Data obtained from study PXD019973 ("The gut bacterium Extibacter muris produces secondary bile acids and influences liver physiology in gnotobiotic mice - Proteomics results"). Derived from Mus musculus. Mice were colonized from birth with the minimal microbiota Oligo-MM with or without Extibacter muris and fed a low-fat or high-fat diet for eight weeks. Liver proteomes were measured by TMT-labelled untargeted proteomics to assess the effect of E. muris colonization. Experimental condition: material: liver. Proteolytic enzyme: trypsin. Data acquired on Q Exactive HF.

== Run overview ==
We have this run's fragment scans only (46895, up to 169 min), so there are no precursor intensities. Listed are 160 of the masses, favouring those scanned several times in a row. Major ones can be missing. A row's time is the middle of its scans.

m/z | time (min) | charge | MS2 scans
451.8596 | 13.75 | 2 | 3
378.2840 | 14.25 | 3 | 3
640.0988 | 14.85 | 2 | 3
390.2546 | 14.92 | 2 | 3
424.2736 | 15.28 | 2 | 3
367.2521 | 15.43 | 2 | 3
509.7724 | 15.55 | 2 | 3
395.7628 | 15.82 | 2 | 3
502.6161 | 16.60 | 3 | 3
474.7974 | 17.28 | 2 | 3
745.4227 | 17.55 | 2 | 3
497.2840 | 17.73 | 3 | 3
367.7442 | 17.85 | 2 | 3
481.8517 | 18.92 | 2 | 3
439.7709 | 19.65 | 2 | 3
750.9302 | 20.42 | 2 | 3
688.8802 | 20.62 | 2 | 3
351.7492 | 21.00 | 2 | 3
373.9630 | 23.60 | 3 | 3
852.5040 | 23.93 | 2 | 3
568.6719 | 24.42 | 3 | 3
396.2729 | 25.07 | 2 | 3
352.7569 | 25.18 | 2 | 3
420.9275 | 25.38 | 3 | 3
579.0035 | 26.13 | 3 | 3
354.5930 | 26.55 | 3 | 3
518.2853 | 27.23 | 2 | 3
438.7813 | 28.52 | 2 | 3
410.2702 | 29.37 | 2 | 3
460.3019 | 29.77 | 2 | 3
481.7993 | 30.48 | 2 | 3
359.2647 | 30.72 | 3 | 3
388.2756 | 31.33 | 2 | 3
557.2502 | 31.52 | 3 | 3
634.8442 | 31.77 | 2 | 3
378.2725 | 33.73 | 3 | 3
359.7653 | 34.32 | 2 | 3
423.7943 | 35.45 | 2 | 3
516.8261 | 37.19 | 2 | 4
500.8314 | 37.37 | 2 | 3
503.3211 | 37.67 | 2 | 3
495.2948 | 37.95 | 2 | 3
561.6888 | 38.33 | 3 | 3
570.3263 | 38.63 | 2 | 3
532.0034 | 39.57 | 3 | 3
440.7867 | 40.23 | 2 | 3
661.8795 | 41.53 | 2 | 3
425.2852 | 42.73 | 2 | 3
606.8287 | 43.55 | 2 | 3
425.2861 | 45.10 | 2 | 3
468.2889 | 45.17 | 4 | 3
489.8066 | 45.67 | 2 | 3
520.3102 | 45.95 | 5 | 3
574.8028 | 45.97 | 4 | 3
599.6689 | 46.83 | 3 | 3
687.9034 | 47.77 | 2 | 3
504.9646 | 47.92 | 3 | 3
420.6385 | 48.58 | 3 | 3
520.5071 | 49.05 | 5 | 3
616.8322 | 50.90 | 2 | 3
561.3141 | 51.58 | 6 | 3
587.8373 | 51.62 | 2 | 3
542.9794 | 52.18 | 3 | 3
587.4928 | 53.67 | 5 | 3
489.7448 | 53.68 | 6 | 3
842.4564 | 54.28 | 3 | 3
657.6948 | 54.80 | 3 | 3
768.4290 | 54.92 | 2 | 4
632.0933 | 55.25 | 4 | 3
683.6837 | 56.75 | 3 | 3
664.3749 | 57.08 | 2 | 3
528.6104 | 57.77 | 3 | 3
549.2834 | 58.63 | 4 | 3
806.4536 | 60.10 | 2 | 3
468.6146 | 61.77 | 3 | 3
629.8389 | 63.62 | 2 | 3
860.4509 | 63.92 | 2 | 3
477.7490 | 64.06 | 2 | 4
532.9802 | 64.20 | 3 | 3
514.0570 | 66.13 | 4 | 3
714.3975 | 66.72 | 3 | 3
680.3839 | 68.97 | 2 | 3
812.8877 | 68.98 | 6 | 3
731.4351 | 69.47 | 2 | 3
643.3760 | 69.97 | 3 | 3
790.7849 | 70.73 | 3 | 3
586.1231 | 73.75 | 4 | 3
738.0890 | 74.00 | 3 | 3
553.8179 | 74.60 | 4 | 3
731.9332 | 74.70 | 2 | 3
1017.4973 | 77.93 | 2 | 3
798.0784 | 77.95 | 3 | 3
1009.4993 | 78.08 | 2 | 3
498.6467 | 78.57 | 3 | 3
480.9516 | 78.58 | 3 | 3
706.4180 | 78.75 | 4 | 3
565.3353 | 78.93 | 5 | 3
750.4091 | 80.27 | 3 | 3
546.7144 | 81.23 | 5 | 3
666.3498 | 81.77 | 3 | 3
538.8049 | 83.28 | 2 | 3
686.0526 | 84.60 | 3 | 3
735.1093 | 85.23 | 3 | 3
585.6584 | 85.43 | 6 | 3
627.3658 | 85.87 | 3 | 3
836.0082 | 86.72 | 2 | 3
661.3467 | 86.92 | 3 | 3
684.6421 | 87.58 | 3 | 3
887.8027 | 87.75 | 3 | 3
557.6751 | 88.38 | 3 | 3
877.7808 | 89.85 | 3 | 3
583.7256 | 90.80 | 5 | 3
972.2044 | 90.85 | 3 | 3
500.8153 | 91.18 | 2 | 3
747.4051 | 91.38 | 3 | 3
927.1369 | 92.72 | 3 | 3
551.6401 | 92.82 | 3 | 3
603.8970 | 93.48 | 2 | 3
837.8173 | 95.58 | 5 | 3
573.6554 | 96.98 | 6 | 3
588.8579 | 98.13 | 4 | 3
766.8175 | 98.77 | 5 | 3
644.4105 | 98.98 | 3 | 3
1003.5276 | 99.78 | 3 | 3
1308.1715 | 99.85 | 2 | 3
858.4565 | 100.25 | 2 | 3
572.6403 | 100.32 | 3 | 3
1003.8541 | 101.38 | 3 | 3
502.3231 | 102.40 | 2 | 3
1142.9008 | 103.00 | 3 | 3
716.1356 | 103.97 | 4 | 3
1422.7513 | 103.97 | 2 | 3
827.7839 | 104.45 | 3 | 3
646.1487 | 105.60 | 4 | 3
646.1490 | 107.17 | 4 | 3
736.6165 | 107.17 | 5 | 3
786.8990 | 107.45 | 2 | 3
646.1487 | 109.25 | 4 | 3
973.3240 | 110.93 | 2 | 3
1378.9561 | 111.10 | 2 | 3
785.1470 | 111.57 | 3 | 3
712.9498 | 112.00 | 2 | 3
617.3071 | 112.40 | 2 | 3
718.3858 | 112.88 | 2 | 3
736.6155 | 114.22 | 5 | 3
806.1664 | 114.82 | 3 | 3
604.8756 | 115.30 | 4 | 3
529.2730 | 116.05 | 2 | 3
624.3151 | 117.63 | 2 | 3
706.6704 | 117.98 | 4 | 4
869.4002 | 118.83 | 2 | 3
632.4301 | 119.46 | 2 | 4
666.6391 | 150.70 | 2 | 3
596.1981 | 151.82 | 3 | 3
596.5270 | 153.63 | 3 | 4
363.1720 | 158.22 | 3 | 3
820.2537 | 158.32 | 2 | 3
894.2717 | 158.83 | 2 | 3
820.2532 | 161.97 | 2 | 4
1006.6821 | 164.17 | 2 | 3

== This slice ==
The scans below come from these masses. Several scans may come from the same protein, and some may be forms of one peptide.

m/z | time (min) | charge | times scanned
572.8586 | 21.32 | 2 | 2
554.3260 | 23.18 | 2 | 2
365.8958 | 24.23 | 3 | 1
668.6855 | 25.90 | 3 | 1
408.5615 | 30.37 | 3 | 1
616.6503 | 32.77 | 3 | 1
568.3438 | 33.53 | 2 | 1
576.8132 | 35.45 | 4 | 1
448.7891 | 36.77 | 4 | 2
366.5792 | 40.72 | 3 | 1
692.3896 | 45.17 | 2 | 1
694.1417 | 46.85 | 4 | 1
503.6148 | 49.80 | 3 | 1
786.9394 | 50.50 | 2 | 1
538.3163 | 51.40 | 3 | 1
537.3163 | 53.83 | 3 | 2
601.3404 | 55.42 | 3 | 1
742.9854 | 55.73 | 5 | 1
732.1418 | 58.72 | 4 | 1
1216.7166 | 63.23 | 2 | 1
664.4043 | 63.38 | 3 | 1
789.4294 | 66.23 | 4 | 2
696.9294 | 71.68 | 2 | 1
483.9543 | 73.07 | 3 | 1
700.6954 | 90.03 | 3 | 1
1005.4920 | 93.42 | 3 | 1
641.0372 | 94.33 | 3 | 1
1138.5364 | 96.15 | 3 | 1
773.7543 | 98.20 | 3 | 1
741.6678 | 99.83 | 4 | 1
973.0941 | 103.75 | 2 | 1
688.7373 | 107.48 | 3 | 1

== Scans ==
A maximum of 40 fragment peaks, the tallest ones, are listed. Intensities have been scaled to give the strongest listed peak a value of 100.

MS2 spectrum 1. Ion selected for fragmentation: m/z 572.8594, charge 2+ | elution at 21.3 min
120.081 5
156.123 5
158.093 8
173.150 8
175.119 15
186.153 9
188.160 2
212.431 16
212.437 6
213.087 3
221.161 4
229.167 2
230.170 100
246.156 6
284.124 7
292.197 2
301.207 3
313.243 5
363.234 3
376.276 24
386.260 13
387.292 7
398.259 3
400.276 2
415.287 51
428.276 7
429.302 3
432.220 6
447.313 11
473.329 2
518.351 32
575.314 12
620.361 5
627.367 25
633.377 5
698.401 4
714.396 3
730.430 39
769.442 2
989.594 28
What each peak is: 213.087 (internal PD), 230.170 (intact tag), 284.124 (internal PDA), 376.276 (y1), 387.292 (a2), 398.259 (b2-NH3), 415.287 (b2), 429.302 (y2-H2O), 447.313 (y2), 518.351 (y3), 627.367 (b4), 633.377 (y4), 698.401 (b5), 730.430 (y5), 769.442 (b6)
Candidate sequences: {"GK(tmt)PDAAK(tmt)": "very strong"}

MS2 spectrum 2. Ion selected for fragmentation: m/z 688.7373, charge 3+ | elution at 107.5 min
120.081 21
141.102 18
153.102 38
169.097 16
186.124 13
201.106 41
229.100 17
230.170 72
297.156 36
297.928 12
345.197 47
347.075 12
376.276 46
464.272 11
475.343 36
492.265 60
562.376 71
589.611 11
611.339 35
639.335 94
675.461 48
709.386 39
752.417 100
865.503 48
What each peak is: 120.081 (imm. F), 141.102 (internal PA-CO), 169.097 (internal PA), 201.106 (internal PM-CO), 229.100 (internal PM), 230.170 (intact tag), 297.156 (internal PAQ), 345.197 (b1), 376.276 (y1), 464.272 (a2), 475.343 (y2), 492.265 (b2), 562.376 (y3), 611.339 (a3), 639.335 (b3), 675.461 (y4), 752.417 (b4), 865.503 (b5)
Candidate sequences: {"(tmt)-DFFLLPAQPMISVK(tmt)": "very strong"}

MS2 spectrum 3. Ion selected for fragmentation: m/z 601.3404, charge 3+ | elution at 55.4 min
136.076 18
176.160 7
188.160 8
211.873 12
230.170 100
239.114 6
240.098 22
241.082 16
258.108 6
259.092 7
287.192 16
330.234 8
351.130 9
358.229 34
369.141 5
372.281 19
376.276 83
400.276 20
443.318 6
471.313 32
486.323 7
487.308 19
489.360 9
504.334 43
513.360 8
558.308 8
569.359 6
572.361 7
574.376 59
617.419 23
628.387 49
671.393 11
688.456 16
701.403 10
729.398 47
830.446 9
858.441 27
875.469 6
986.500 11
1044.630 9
What each peak is: 230.170 (intact tag), 240.098 (internal EQ-H2O), 241.082 (internal EE-H2O), 258.108 (internal EQ), 259.092 (internal EE), 330.234 (a1), 358.229 (b1), 376.276 (y1), 443.318 (a2), 471.313 (b2), 486.323 (y2-H2O), 487.308 (y2-NH3), 504.334 (y2), 572.361 (a3), 617.419 (y3), 688.456 (y4), 701.403 (a4), 729.398 (b4), 830.446 (a5), 858.441 (b5), 986.500 (b6)
Candidate sequences: {"(tmt)-QLEEEQQALQK(tmt)": "very strong"}

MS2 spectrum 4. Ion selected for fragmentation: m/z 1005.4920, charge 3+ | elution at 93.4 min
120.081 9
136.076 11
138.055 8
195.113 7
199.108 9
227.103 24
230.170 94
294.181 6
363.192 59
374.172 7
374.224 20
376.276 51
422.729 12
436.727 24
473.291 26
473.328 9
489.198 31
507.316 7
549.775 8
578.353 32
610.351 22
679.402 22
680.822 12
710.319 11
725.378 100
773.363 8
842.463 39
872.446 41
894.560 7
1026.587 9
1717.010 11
What each peak is: 120.081 (imm. F), 136.076 (imm. Y), 199.108 (internal PE-CO), 227.103 (internal PE), 230.170 (intact tag), 363.192 (b5(2+)), 374.172 (internal FPE), 374.224 (b2), 376.276 (y1), 436.727 (b6(2+)), 473.291 (b3), 489.198 (internal DFPE), 507.316 (y2), 549.775 (b8(2+)), 578.353 (y3), 610.351 (b4), 679.402 (y4), 680.822 (b10(2+)), 725.378 (b5), 773.363 (b12(2+)), 842.463 (y5), 872.446 (b6), 1026.587 (y7)
Candidate sequences: {"(tmt)-GSVHDFPEFDANQDAEALYTAMK(tmt)": "very strong"}

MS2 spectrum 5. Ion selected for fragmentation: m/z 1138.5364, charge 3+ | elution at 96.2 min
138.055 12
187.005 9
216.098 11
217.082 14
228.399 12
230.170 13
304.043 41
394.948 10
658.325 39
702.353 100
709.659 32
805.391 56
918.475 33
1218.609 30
What each peak is: 216.098 (internal SQ), 217.082 (internal DT), 230.170 (intact tag), 658.325 (b4), 702.353 (y6), 805.391 (b5), 918.475 (b6), 1218.609 (b9)
Candidate sequences: {"(tmt)-TPDDFLNSVDEMDTGDTISQSTLPSQQSR": "weak"}

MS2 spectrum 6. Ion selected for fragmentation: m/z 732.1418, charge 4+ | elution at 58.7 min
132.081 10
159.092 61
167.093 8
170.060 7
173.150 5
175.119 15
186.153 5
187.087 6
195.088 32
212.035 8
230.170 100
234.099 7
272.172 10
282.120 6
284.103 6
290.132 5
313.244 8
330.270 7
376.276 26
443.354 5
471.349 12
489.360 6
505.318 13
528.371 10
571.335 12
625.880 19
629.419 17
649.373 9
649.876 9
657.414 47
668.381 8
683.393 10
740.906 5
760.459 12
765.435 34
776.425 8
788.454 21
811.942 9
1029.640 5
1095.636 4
What each peak is: 159.092 (imm. W), 230.170 (intact tag), 330.270 (a1), 376.276 (y1), 443.354 (a2), 471.349 (b2), 505.318 (y2), 528.371 (b3), 625.880 (y6(2+)), 629.419 (a4), 657.414 (b4), 668.381 (y3), 683.393 (y7(2+)), 740.906 (y8(2+)), 760.459 (a5), 765.435 (y4), 776.425 (y9(2+)), 788.454 (b5), 811.942 (y10(2+))
Candidate sequences: {"K(tmt)LGEMWNNTAADDK(tmt)QPYEK(tmt)": "very strong"}

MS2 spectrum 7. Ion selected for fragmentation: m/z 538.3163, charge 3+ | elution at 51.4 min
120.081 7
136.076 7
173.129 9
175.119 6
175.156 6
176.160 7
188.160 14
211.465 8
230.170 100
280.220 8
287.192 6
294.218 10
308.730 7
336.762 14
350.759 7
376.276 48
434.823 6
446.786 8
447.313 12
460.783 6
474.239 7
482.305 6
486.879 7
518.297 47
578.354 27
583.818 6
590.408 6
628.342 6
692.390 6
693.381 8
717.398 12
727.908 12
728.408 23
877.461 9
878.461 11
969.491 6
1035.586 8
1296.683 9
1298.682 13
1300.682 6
What each peak is: 120.081 (imm. F), 230.170 (intact tag), 287.192 (b1), 376.276 (y1), 447.313 (y2), 460.783 (b4(2+)), 518.297 (b5(2+)), 578.354 (y3), 583.818 (b6(2+)), 693.381 (y4), 969.491 (y6), 1035.586 (b5)
Candidate sequences: {"(tmt)-GK(tmt)FEDMAK(tmt)": "very strong"}

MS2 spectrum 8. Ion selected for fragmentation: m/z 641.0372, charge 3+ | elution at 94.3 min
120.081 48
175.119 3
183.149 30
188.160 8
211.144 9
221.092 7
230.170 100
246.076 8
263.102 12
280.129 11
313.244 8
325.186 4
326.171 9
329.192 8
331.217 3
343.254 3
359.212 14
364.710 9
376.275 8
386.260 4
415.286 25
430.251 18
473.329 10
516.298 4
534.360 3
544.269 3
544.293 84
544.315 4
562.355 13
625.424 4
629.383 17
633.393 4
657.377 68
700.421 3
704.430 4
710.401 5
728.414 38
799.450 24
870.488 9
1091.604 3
What each peak is: 120.081 (imm. F), 183.149 (internal PI-CO), 211.144 (internal PI), 230.170 (intact tag), 263.102 (y2-NH3), 280.129 (y2), 325.186 (internal PIN), 331.217 (a1), 359.212 (b1), 415.286 (internal GK(tmt)), 430.251 (b2), 516.298 (a3), 544.293 (b3), 562.355 (internal FGK(tmt)), 625.424 (internal GK(tmt)PI), 629.383 (a4), 633.393 (internal AFGK(tmt)), 657.377 (b4), 700.421 (a5), 710.401 (b5-H2O), 728.414 (b5), 799.450 (b6), 870.488 (b7)
Candidate sequences: {"(tmt)-EANLAAAFGK(tmt)PINF": "very strong"}

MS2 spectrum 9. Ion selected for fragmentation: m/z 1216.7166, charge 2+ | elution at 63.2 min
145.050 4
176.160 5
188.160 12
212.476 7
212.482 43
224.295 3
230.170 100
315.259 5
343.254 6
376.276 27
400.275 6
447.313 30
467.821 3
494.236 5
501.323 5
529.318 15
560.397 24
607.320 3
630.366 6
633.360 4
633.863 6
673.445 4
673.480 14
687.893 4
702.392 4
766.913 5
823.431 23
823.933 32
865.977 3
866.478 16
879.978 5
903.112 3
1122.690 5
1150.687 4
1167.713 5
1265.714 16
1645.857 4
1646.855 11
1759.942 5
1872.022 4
What each peak is: none made
Candidate sequences: not identified

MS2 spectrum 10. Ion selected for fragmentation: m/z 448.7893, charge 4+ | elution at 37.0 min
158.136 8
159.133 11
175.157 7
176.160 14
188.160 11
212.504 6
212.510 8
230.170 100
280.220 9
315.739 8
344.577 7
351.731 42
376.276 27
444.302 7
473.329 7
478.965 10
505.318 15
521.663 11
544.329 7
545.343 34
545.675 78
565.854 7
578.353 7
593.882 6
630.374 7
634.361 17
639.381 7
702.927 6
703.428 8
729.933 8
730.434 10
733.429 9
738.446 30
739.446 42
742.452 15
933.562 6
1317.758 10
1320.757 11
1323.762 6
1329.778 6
What each peak is: 230.170 (intact tag), 351.731 (b2(2+)), 376.276 (y1), 505.318 (y2), 634.361 (y3), 733.429 (y4)
Candidate sequences: {"(tmt)-K(tmt)DK(tmt)VEEK(tmt)": "very strong"}

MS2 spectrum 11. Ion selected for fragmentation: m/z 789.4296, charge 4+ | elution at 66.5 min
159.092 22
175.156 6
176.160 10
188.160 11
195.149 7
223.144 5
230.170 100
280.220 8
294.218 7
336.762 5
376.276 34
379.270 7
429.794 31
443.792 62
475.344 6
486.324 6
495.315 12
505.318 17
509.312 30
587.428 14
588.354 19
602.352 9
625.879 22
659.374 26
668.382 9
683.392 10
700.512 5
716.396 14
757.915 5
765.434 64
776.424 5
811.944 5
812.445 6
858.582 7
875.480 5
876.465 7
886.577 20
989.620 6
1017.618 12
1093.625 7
Against scan 6, the neutral mass is about 229.15 Da heavier. The peaks in common include that scan's y1, y2, y3, y4, y6(2+), y7(2+), y9(2+) and y10(2+). Moved by the same mass: that scan's b2 to 700.512, b4 to 886.577, b5 to 1017.618.
What each peak is: 159.092 (imm. W), 230.170 (intact tag), 294.218 (b1(2+)), 376.276 (y1), 379.270 (b3(2+)), 443.792 (b4(2+)), 486.324 (internal K(tmt)Q), 505.318 (y2), 509.312 (b5(2+)), 587.428 (b1), 602.352 (b6(2+)), 625.879 (y6(2+)), 659.374 (b7(2+)), 668.382 (y3), 683.392 (y7(2+)), 700.512 (b2), 716.396 (b8(2+)), 757.915 (b9-H2O(2+)), 765.434 (y4), 776.424 (y9(2+)), 811.944 (y10(2+)), 812.445 (y10(2+) 13C), 858.582 (a4), 875.480 (y5-H2O), 876.465 (y5-NH3), 886.577 (b4), 989.620 (a5), 1017.618 (b5)
Candidate sequences: {"(tmt)-K(tmt)LGEMWNNTAADDK(tmt)QPYEK(tmt)": "very strong"}

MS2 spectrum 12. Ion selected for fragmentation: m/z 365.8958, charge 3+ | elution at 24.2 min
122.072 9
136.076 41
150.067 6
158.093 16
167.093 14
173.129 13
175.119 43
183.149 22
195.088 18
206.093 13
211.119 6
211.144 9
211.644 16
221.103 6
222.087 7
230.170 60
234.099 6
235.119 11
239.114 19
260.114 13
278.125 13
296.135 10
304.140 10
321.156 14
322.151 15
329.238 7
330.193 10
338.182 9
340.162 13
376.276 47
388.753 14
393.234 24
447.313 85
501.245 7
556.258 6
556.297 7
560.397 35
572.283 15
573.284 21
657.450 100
What each peak is: none made
Candidate sequences: unknown

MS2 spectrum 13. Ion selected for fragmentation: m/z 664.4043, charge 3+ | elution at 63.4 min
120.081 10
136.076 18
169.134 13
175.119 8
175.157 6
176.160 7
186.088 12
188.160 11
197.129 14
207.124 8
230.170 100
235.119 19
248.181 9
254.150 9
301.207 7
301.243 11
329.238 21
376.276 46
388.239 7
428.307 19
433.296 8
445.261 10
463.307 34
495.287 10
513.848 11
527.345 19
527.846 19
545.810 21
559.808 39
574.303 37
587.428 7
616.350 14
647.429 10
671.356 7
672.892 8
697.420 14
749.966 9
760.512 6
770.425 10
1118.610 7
What each peak is: 230.170 (intact tag), 376.276 (y1), 463.307 (y2), 495.287 (b5(2+)), 559.808 (b6(2+)), 616.350 (b7(2+)), 647.429 (y4), 672.892 (b8(2+)), 760.512 (y5), 1118.610 (b6)
Candidate sequences: {"(tmt)-GK(tmt)SEEEILAISK(tmt)": "very strong"}

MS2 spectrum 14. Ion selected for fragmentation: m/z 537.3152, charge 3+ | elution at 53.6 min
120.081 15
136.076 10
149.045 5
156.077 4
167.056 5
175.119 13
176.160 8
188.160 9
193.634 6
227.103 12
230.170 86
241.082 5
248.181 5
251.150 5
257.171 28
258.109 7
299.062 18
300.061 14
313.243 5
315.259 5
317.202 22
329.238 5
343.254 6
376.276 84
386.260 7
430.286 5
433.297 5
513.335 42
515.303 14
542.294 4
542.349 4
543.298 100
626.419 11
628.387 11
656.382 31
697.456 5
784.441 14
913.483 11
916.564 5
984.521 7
What each peak is: 227.103 (internal PE), 230.170 (intact tag), 251.150 (internal LH), 257.171 (y2(2+)), 258.109 (internal QE), 317.202 (b1), 376.276 (y1), 386.260 (a2), 513.335 (y2), 515.303 (a3), 543.298 (b3), 626.419 (y3), 628.387 (a4), 656.382 (b4), 697.456 (y4), 784.441 (b5), 913.483 (b6), 984.521 (b7)
Candidate sequences: {"(tmt)-SPEIQEALHK(tmt)": "very strong"}

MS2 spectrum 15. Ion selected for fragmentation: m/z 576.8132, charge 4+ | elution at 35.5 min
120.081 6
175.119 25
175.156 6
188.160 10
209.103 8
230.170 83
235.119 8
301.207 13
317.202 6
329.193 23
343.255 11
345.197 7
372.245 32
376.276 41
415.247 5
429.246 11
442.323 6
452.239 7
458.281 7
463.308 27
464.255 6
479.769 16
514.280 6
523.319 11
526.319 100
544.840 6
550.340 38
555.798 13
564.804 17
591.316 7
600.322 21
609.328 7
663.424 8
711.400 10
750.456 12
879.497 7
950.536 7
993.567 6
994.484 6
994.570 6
What each peak is: 209.103 (internal AH), 230.170 (intact tag), 235.119 (internal PH), 301.207 (b1), 372.245 (b2), 376.276 (y1), 429.246 (b7(2+)), 452.239 (b12(3+)), 463.308 (y2), 479.769 (b8(2+)), 514.280 (b9-H2O(2+)), 526.319 (b4), 550.340 (y3), 564.804 (b10-H2O(2+)), 600.322 (b11-H2O(2+)), 609.328 (b11(2+)), 663.424 (y4), 750.456 (y5), 879.497 (y6), 950.536 (y7)
Candidate sequences: {"(tmt)-AAPGPPHTSTAHAESLSSK(tmt)": "very strong"}

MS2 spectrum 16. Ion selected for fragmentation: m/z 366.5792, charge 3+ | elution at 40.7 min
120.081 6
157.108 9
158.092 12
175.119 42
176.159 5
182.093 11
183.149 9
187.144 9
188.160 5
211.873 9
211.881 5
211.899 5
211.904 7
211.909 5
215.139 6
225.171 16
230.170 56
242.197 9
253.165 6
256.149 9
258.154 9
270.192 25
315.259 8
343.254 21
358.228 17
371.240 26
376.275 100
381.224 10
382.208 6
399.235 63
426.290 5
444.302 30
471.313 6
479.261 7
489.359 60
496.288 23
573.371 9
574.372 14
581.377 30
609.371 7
What each peak is: 230.170 (intact tag), 242.197 (a2), 253.165 (b2-NH3), 270.192 (b2), 371.240 (a3), 376.275 (y1), 381.224 (b3-H2O), 382.208 (b3-NH3), 399.235 (b3), 471.313 (y6(2+)), 479.261 (b4-NH3), 489.359 (y2), 496.288 (b4), 581.377 (a5), 609.371 (b5)
Candidate sequences: {"RLEPIIK(tmt)": "very strong"}

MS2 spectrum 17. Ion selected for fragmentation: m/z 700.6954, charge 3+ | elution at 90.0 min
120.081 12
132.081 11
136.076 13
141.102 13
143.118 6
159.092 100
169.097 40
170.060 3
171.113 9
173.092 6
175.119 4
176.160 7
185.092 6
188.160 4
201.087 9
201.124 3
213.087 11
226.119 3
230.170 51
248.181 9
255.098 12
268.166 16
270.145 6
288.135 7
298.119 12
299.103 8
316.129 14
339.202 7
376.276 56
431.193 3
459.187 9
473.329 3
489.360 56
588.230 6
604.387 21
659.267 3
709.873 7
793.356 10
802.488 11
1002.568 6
What each peak is: 141.102 (internal PA-CO), 143.118 (internal AV-CO), 159.092 (imm. W), 169.097 (internal PA), 171.113 (internal AV), 173.092 (internal AT), 185.092 (internal PD-CO), 201.087 (internal EA), 213.087 (internal PD), 230.170 (intact tag), 255.098 (b2-H2O), 268.166 (internal PAV), 270.145 (internal ATP), 288.135 (internal EW-CO), 298.119 (internal EW-H2O), 316.129 (internal EW), 339.202 (internal PAVA), 376.276 (y1), 431.193 (a3), 459.187 (b3), 489.360 (y2), 588.230 (b4), 604.387 (y3), 659.267 (b5), 802.488 (y5), 1002.568 (y7)
Candidate sequences: {"(ac)-TEWEAATPAVAETPDIK(tmt)": "very strong"}

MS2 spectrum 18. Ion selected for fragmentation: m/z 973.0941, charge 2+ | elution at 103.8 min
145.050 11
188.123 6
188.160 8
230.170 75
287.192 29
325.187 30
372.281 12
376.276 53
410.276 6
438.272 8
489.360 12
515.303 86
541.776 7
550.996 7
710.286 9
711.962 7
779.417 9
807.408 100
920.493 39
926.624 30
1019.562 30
What each peak is: 230.170 (intact tag), 287.192 (b1), 325.187 (internal PIN), 372.281 (a2), 376.276 (y1), 438.272 (internal PINL), 489.360 (y2), 515.303 (b3), 779.417 (a5), 807.408 (b5), 920.493 (b6), 926.624 (y6), 1019.562 (b7)
Candidate sequences: {"(tmt)-GIDYEIVPINLIK(tmt)": "very strong"}

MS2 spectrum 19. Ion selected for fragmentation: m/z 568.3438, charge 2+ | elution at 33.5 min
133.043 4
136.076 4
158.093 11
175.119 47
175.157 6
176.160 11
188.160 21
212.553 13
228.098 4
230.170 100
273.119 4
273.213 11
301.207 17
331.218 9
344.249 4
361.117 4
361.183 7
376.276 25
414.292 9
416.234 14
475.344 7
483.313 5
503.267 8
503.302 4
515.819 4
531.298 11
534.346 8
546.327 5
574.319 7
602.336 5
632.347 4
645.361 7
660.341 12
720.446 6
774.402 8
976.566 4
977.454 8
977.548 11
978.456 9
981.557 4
What each peak is: 230.170 (intact tag), 273.213 (a1), 301.207 (b1), 376.276 (y1), 416.234 (b2), 503.267 (b3), 534.346 (y3), 602.336 (b4), 720.446 (y5)
Candidate sequences: {"(tmt)-ADSVSAK(tmt)": "strong"}

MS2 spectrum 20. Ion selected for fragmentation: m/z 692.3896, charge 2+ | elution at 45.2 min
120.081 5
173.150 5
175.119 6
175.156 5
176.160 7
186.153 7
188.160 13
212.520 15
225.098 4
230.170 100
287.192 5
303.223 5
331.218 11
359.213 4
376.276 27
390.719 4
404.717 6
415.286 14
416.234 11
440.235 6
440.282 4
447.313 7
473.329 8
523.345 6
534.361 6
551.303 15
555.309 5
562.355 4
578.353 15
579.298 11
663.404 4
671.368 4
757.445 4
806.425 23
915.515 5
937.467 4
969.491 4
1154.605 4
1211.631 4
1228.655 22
Against scan 7, this peptide measures about 229.16 Da lighter. Recurring here: scan 7's y1, y2, y3 and y6. Shifted by that mass: scan 7's b5 to 806.425.
What each peak is: 120.081 (imm. F), 230.170 (intact tag), 376.276 (y1), 415.286 (b2), 447.313 (y2), 534.361 (a3), 562.355 (b3), 578.353 (y3), 806.425 (b5), 937.467 (b6), 969.491 (y6)
Candidate sequences: {"GK(tmt)FEDMAK(tmt)": "very strong"}

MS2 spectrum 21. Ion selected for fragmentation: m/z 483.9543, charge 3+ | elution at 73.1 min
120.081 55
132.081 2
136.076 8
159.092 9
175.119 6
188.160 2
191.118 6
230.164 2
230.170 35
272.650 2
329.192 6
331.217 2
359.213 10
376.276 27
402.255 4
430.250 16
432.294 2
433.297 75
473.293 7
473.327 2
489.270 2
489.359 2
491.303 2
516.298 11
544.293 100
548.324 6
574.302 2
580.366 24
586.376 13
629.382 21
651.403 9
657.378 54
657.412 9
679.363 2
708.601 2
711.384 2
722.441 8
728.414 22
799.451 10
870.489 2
Compared with scan 8, this peptide measures about 471.25 Da lighter. Recurring here: that scan's b1, b2, b3, b4, b5, b6 and b7.
What each peak is: 120.081 (imm. F), 230.170 (intact tag), 331.217 (a1), 359.213 (b1), 376.276 (y1), 402.255 (a2), 430.250 (b2), 433.297 (y2), 516.298 (a3), 544.293 (b3), 580.366 (y3), 629.382 (a4), 651.403 (y4), 657.378 (b4), 711.384 (b5-NH3), 722.441 (y5), 728.414 (b5), 799.451 (b6), 870.489 (b7)
Candidate sequences: {"(tmt)-EANLAAAFGK(tmt)": "very strong"}

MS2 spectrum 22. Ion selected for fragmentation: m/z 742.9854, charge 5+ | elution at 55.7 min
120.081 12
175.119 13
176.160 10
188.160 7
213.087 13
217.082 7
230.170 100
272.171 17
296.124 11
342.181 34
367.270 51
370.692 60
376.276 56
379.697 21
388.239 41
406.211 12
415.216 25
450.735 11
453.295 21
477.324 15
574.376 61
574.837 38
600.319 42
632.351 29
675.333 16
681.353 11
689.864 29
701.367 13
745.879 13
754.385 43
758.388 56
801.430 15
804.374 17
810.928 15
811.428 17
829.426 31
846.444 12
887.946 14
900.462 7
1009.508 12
What each peak is: 213.087 (internal PD), 217.082 (internal DT), 230.170 (intact tag), 367.270 (y2(2+)), 376.276 (y1), 388.239 (b2), 453.295 (y4(2+)), 574.837 (y6(2+)), 600.319 (b4), 632.351 (y7(2+)), 681.353 (y8-NH3(2+)), 689.864 (y8(2+)), 701.367 (b5), 745.879 (y9-NH3(2+)), 754.385 (y9(2+)), 758.388 (b6), 801.430 (a7), 810.928 (y10(2+)), 811.428 (y10(2+) 13C), 829.426 (b7), 846.444 (y11(2+)), 887.946 (b14(2+)), 900.462 (b8), 1009.508 (b17(2+))
Candidate sequences: {"(tmt)-GTPDTGAASEEK(tmt)GDTAAALEDDNEGDK(tmt)K(tmt) selected as M+2": "very strong"}

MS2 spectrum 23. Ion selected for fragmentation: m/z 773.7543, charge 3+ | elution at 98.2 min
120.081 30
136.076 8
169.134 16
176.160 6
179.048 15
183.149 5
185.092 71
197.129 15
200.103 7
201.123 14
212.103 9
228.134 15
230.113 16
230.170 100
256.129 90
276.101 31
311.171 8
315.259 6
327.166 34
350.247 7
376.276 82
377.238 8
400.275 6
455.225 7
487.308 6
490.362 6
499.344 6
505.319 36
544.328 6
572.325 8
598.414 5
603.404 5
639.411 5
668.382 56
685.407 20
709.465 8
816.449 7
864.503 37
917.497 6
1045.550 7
What each peak is: 136.076 (imm. Y), 169.134 (internal PV-CO), 185.092 (b2), 197.129 (internal PV), 200.103 (internal AQ), 201.123 (internal LS), 212.103 (internal NP), 228.134 (a3), 230.113 (internal TQ), 230.170 (intact tag), 256.129 (b3), 311.171 (internal NPV), 327.166 (b4), 376.276 (y1), 455.225 (b5), 487.308 (y2-H2O), 505.319 (y2), 668.382 (y3), 864.503 (y5)
Candidate sequences: {"(ac)-AAAAQLSLTQLSSGNPVYEK(tmt)": "strong"}

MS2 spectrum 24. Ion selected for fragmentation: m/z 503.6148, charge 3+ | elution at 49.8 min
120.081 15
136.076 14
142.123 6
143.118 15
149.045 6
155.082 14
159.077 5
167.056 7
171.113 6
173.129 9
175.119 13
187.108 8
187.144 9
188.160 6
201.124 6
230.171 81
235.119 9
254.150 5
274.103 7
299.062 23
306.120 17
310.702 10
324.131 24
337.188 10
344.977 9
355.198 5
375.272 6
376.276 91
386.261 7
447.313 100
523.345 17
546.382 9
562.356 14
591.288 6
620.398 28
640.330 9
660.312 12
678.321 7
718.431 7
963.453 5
What each peak is: 143.118 (internal GL-CO), 155.082 (internal PG), 159.077 (a2), 171.113 (internal GL), 173.129 (internal LS-CO), 201.124 (internal LS), 230.171 (intact tag), 235.119 (internal HP), 306.120 (b3-H2O), 324.131 (b3), 355.198 (internal PGLS), 376.276 (y1), 447.313 (y2), 546.382 (y3), 591.288 (b6), 660.312 (b7-H2O), 678.321 (b7), 718.431 (y5), 963.453 (b10)
Candidate sequences: {"GEHPGLSIGDVAK(tmt)": "very strong"}

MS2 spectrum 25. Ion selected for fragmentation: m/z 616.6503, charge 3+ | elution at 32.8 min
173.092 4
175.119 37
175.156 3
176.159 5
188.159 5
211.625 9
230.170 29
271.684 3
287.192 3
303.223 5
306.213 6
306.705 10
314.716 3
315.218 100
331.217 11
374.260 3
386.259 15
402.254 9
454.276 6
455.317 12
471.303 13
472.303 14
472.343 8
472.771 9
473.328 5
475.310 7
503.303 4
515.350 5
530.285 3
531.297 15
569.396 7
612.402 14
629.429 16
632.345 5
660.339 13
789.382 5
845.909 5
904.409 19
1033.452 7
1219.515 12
What each peak is: 175.119 (y1), 230.170 (intact tag), 303.223 (a1), 306.705 (y3-NH3(2+)), 315.218 (y3(2+)), 331.217 (b1), 374.260 (a2), 402.254 (b2), 455.317 (internal PK(tmt)), 472.771 (y6(2+)), 503.303 (a3), 515.350 (y2-NH3), 530.285 (y7(2+)), 531.297 (b3), 612.402 (y3-NH3), 629.429 (y3), 632.345 (a4), 660.339 (b4), 789.382 (b5), 904.409 (b6), 1033.452 (b7), 1219.515 (b9)
Candidate sequences: {"(tmt)-TAEEEDEADPK(tmt)R": "very strong"}

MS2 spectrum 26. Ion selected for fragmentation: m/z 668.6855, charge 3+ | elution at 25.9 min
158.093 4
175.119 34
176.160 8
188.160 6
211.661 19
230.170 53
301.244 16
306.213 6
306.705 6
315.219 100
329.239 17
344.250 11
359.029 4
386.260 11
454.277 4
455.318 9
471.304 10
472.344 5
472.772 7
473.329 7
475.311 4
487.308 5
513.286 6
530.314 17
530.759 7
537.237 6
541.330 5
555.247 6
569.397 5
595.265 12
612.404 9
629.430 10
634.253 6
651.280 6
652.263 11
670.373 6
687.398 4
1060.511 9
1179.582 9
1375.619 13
Compared with scan 25, this peptide measures about 156.11 Da heavier. Recurring here: scan 25's y1, y3, y3(2+) and y6(2+). Moved by the same mass: that scan's b3 to 687.398 (b4 here), b6 to 1060.511 (b7 here), b9 to 1375.619 (b10 here).
What each peak is: 158.093 (y1-NH3), 175.119 (y1), 230.170 (intact tag), 306.705 (y3-NH3(2+)), 315.219 (y3(2+)), 455.318 (internal PK(tmt)), 472.772 (y6(2+)), 530.759 (b7(2+)), 541.330 (b3-NH3), 612.404 (y3-NH3), 629.430 (y3), 670.373 (b4-NH3), 687.398 (b4), 1060.511 (b7), 1375.619 (b10)
Candidate sequences: {"(tmt)-RTAEEEDEADPK(tmt)R": "strong"}

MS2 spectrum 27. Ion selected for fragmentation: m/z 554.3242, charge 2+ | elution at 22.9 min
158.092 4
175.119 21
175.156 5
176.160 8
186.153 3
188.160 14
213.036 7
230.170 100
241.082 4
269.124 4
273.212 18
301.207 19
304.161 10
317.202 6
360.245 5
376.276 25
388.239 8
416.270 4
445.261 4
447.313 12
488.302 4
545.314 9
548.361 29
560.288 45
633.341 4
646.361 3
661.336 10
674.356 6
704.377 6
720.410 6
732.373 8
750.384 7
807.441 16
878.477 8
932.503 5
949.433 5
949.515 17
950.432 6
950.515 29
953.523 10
What each peak is: 230.170 (intact tag), 273.212 (a1), 301.207 (b1), 360.245 (a2), 376.276 (y1), 388.239 (b2), 445.261 (b3), 447.313 (y2), 545.314 (p-H2O(2+)), 548.361 (y3), 560.288 (b4), 633.341 (a5), 646.361 (y4-NH3), 661.336 (b5), 704.377 (a6), 720.410 (y5), 732.373 (b6), 807.441 (y6)
Candidate sequences: {"(tmt)-ASGDTAK(tmt)": "very strong"}

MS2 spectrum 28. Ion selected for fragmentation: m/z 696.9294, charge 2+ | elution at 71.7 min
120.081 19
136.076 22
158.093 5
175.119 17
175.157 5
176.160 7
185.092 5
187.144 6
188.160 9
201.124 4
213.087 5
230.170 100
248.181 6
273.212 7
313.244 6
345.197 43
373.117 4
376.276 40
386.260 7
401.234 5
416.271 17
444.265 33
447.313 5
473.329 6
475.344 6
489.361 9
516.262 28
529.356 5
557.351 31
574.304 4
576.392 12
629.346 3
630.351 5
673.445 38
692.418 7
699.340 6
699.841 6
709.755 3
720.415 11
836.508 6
What each peak is: 136.076 (imm. Y), 185.092 (internal PS), 201.124 (internal SL), 230.170 (intact tag), 345.197 (b1), 376.276 (y1), 416.271 (a2), 444.265 (b2), 489.361 (y2), 529.356 (a3), 557.351 (b3), 576.392 (y3), 673.445 (y4), 692.418 (a4), 720.415 (b4), 836.508 (y5)
Candidate sequences: {"(tmt)-DVLYPSLK(tmt)": "very strong"}

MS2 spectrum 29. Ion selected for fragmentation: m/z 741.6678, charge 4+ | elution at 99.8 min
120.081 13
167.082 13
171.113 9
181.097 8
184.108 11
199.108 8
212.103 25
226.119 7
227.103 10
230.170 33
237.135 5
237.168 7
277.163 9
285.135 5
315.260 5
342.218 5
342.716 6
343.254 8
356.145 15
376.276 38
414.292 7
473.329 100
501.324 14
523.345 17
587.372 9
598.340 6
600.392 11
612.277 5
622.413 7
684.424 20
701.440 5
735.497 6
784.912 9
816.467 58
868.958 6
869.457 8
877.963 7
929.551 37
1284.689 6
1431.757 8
What each peak is: 120.081 (imm. F), 171.113 (internal TP-CO), 181.097 (internal TP-H2O), 184.108 (internal PN-CO), 199.108 (internal TP), 212.103 (internal PN), 227.103 (internal PE), 230.170 (intact tag), 237.135 (internal HV), 237.168 (y2(2+)), 285.135 (internal FH), 315.260 (a1), 342.716 (y4(2+)), 343.254 (b1), 356.145 (internal PEE), 376.276 (y1), 414.292 (b2), 473.329 (y2), 501.324 (b3), 587.372 (y3), 600.392 (b4), 684.424 (y4), 701.440 (b5), 784.912 (b12(2+)), 816.467 (b6), 868.958 (b14-H2O(2+)), 869.457 (b14-H2O(2+) 13C), 877.963 (b14(2+)), 929.551 (b7), 1284.689 (b10), 1431.757 (b11)
Candidate sequences: {"(tmt)-IASVTDIPEEFHVSLLTPTPNPK(tmt)": "very strong"}

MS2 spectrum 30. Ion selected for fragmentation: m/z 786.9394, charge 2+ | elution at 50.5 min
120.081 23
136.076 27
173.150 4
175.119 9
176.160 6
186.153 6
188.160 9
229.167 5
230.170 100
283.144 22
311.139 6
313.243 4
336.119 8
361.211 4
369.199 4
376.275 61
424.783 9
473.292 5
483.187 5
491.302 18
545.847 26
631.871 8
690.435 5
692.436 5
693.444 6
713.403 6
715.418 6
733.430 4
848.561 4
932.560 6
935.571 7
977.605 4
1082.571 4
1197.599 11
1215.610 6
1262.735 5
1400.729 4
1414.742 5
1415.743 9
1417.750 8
What each peak is: none made
Candidate sequences: no reliable match

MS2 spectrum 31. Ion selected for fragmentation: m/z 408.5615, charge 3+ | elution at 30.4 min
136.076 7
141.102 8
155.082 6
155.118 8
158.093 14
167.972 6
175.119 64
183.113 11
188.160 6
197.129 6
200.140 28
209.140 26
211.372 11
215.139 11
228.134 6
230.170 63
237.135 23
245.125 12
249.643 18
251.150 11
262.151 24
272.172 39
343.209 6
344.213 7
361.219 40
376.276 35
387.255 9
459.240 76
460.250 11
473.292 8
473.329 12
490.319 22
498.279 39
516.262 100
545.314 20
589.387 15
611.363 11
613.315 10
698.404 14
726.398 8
What each peak is: 155.082 (internal GP), 158.093 (y1-NH3), 175.119 (y1), 209.140 (internal HV-CO), 230.170 (intact tag), 237.135 (internal HV), 245.125 (y2-NH3), 249.643 (y4(2+)), 251.150 (internal LH), 262.151 (y2), 343.209 (y3-H2O), 344.213 (b2), 361.219 (y3), 459.240 (b3), 498.279 (y4), 516.262 (b4), 611.363 (y5), 613.315 (b5), 698.404 (a6), 726.398 (b6)
Candidate sequences: {"(tmt)-GGDGPLHVSR": "very strong"}

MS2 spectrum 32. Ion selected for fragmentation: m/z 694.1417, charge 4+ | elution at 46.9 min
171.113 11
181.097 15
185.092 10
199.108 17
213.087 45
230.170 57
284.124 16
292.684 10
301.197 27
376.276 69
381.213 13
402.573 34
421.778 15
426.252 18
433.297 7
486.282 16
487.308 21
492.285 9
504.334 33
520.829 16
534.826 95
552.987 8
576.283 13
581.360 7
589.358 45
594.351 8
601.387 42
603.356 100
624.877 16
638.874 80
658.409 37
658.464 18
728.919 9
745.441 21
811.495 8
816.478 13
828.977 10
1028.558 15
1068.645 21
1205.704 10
What each peak is: 171.113 (internal PT-CO), 181.097 (internal PT-H2O), 185.092 (internal PS), 199.108 (internal PT), 213.087 (internal PD), 230.170 (intact tag), 284.124 (internal APD), 292.684 (y3-NH3(2+)), 301.197 (y3(2+)), 376.276 (y1), 402.573 (b7(3+)), 421.778 (b4(2+)), 426.252 (b8(3+)), 487.308 (y2-NH3), 492.285 (b10(3+)), 504.334 (y2), 534.826 (b6(2+)), 594.351 (b7-H2O(2+)), 601.387 (y3), 603.356 (b7(2+)), 638.874 (b8(2+)), 658.409 (y4), 658.464 (b2), 728.919 (b10-H2O(2+)), 745.441 (y5), 816.478 (y6), 828.977 (b12-H2O(2+)), 1028.558 (y8), 1068.645 (b6), 1205.704 (b7)
Candidate sequences: {"(tmt)-AK(tmt)PSPEHAPTISAPDASGPQK(tmt)": "very strong"}

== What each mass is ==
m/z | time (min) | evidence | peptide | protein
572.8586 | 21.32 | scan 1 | GK(tmt)PDAAK(tmt) | Hmgb1
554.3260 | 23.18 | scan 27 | (tmt)-ASGDTAK(tmt) | a variant or close relative of Pex19
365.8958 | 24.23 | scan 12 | unknown | -
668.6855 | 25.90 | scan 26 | (tmt)-RTAEEEDEADPK(tmt)R | Ptms
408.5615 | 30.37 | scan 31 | (tmt)-GGDGPLHVSR | Chdh
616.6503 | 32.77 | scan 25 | (tmt)-TAEEEDEADPK(tmt)R | Ptms
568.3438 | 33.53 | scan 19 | (tmt)-ADSVSAK(tmt) | Tcof1
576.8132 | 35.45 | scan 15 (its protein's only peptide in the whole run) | (tmt)-AAPGPPHTSTAHAESLSSK(tmt) | Asdurf (rests on one peptide)
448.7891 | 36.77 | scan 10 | (tmt)-K(tmt)DK(tmt)VEEK(tmt) | Ptms
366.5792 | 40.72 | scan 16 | RLEPIIK(tmt) | Aox3
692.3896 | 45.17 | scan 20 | GK(tmt)FEDMAK(tmt) | Hmgb1
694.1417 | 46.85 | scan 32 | (tmt)-AK(tmt)PSPEHAPTISAPDASGPQK(tmt) | Pex19
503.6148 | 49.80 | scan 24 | GEHPGLSIGDVAK(tmt) | Hmgb1
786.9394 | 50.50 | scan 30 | unknown | -
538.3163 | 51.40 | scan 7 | (tmt)-GK(tmt)FEDMAK(tmt) | Hmgb1
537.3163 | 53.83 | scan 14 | (tmt)-SPEIQEALHK(tmt) | Cyp27a1
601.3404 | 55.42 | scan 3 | (tmt)-QLEEEQQALQK(tmt) | Tpm2
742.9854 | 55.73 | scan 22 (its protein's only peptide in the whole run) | (tmt)-GTPDTGAASEEK(tmt)GDTAAALEDDNEGDK(tmt)K(tmt) selected as M+2 | Eif5b (rests on one peptide)
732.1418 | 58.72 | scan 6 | K(tmt)LGEMWNNTAADDK(tmt)QPYEK(tmt) | Hmgb1
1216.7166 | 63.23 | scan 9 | unknown | -
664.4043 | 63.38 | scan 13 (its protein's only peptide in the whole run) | (tmt)-GK(tmt)SEEEILAISK(tmt) | Ces2g (rests on one peptide)
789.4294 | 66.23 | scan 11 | (tmt)-K(tmt)LGEMWNNTAADDK(tmt)QPYEK(tmt) | Hmgb1
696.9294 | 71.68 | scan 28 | (tmt)-DVLYPSLK(tmt) | Pex19
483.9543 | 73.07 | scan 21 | (tmt)-EANLAAAFGK(tmt) | Dld
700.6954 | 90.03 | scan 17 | (ac)-TEWEAATPAVAETPDIK(tmt) | Rps5
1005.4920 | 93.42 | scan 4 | (tmt)-GSVHDFPEFDANQDAEALYTAMK(tmt) | Anxa6
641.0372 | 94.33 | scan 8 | (tmt)-EANLAAAFGK(tmt)PINF | Dld
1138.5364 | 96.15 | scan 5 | (tmt)-TPDDFLNSVDEMDTGDTISQSTLPSQQSR (uncertain) | Yap1, if the peptide is right
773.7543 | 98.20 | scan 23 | (ac)-AAAAQLSLTQLSSGNPVYEK(tmt) | Eps15
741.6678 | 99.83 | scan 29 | (tmt)-IASVTDIPEEFHVSLLTPTPNPK(tmt) | Aox3
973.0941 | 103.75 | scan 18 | (tmt)-GIDYEIVPINLIK(tmt) | Gstz1
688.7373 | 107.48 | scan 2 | (tmt)-DFFLLPAQPMISVK(tmt) | Kmo

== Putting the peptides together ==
- Scans 1, 6, 7, 11, 20 and 24: 4 peptides of High mobility group protein B1 (Hmgb1, P63158). These scans cover residues 58-65, 115-146 and 166-172 of its 215 residues.
- Scans 8 and 21: 2 peptides of Dihydrolipoyl dehydrogenase, mitochondrial (Dld, O08749). These scans cover residues 496-509 of its 509 residues.
- Scans 10, 25 and 26: 3 peptides of Ptms protein (Ptms, Q66JR8). These scans cover residues 130-136 and 190-202 of its 211 residues.
- Scans 16 and 29: 2 peptides of Aldehyde oxidase 3 (Aox3, G3X982). These scans cover residues 1105-1111 and 1234-1256 of its 1335 residues.
- Scans 27, 28 and 32: 3 peptides of Peroxisomal biogenesis factor 19 (Pex19, Q8VCI5) or of its close relatives.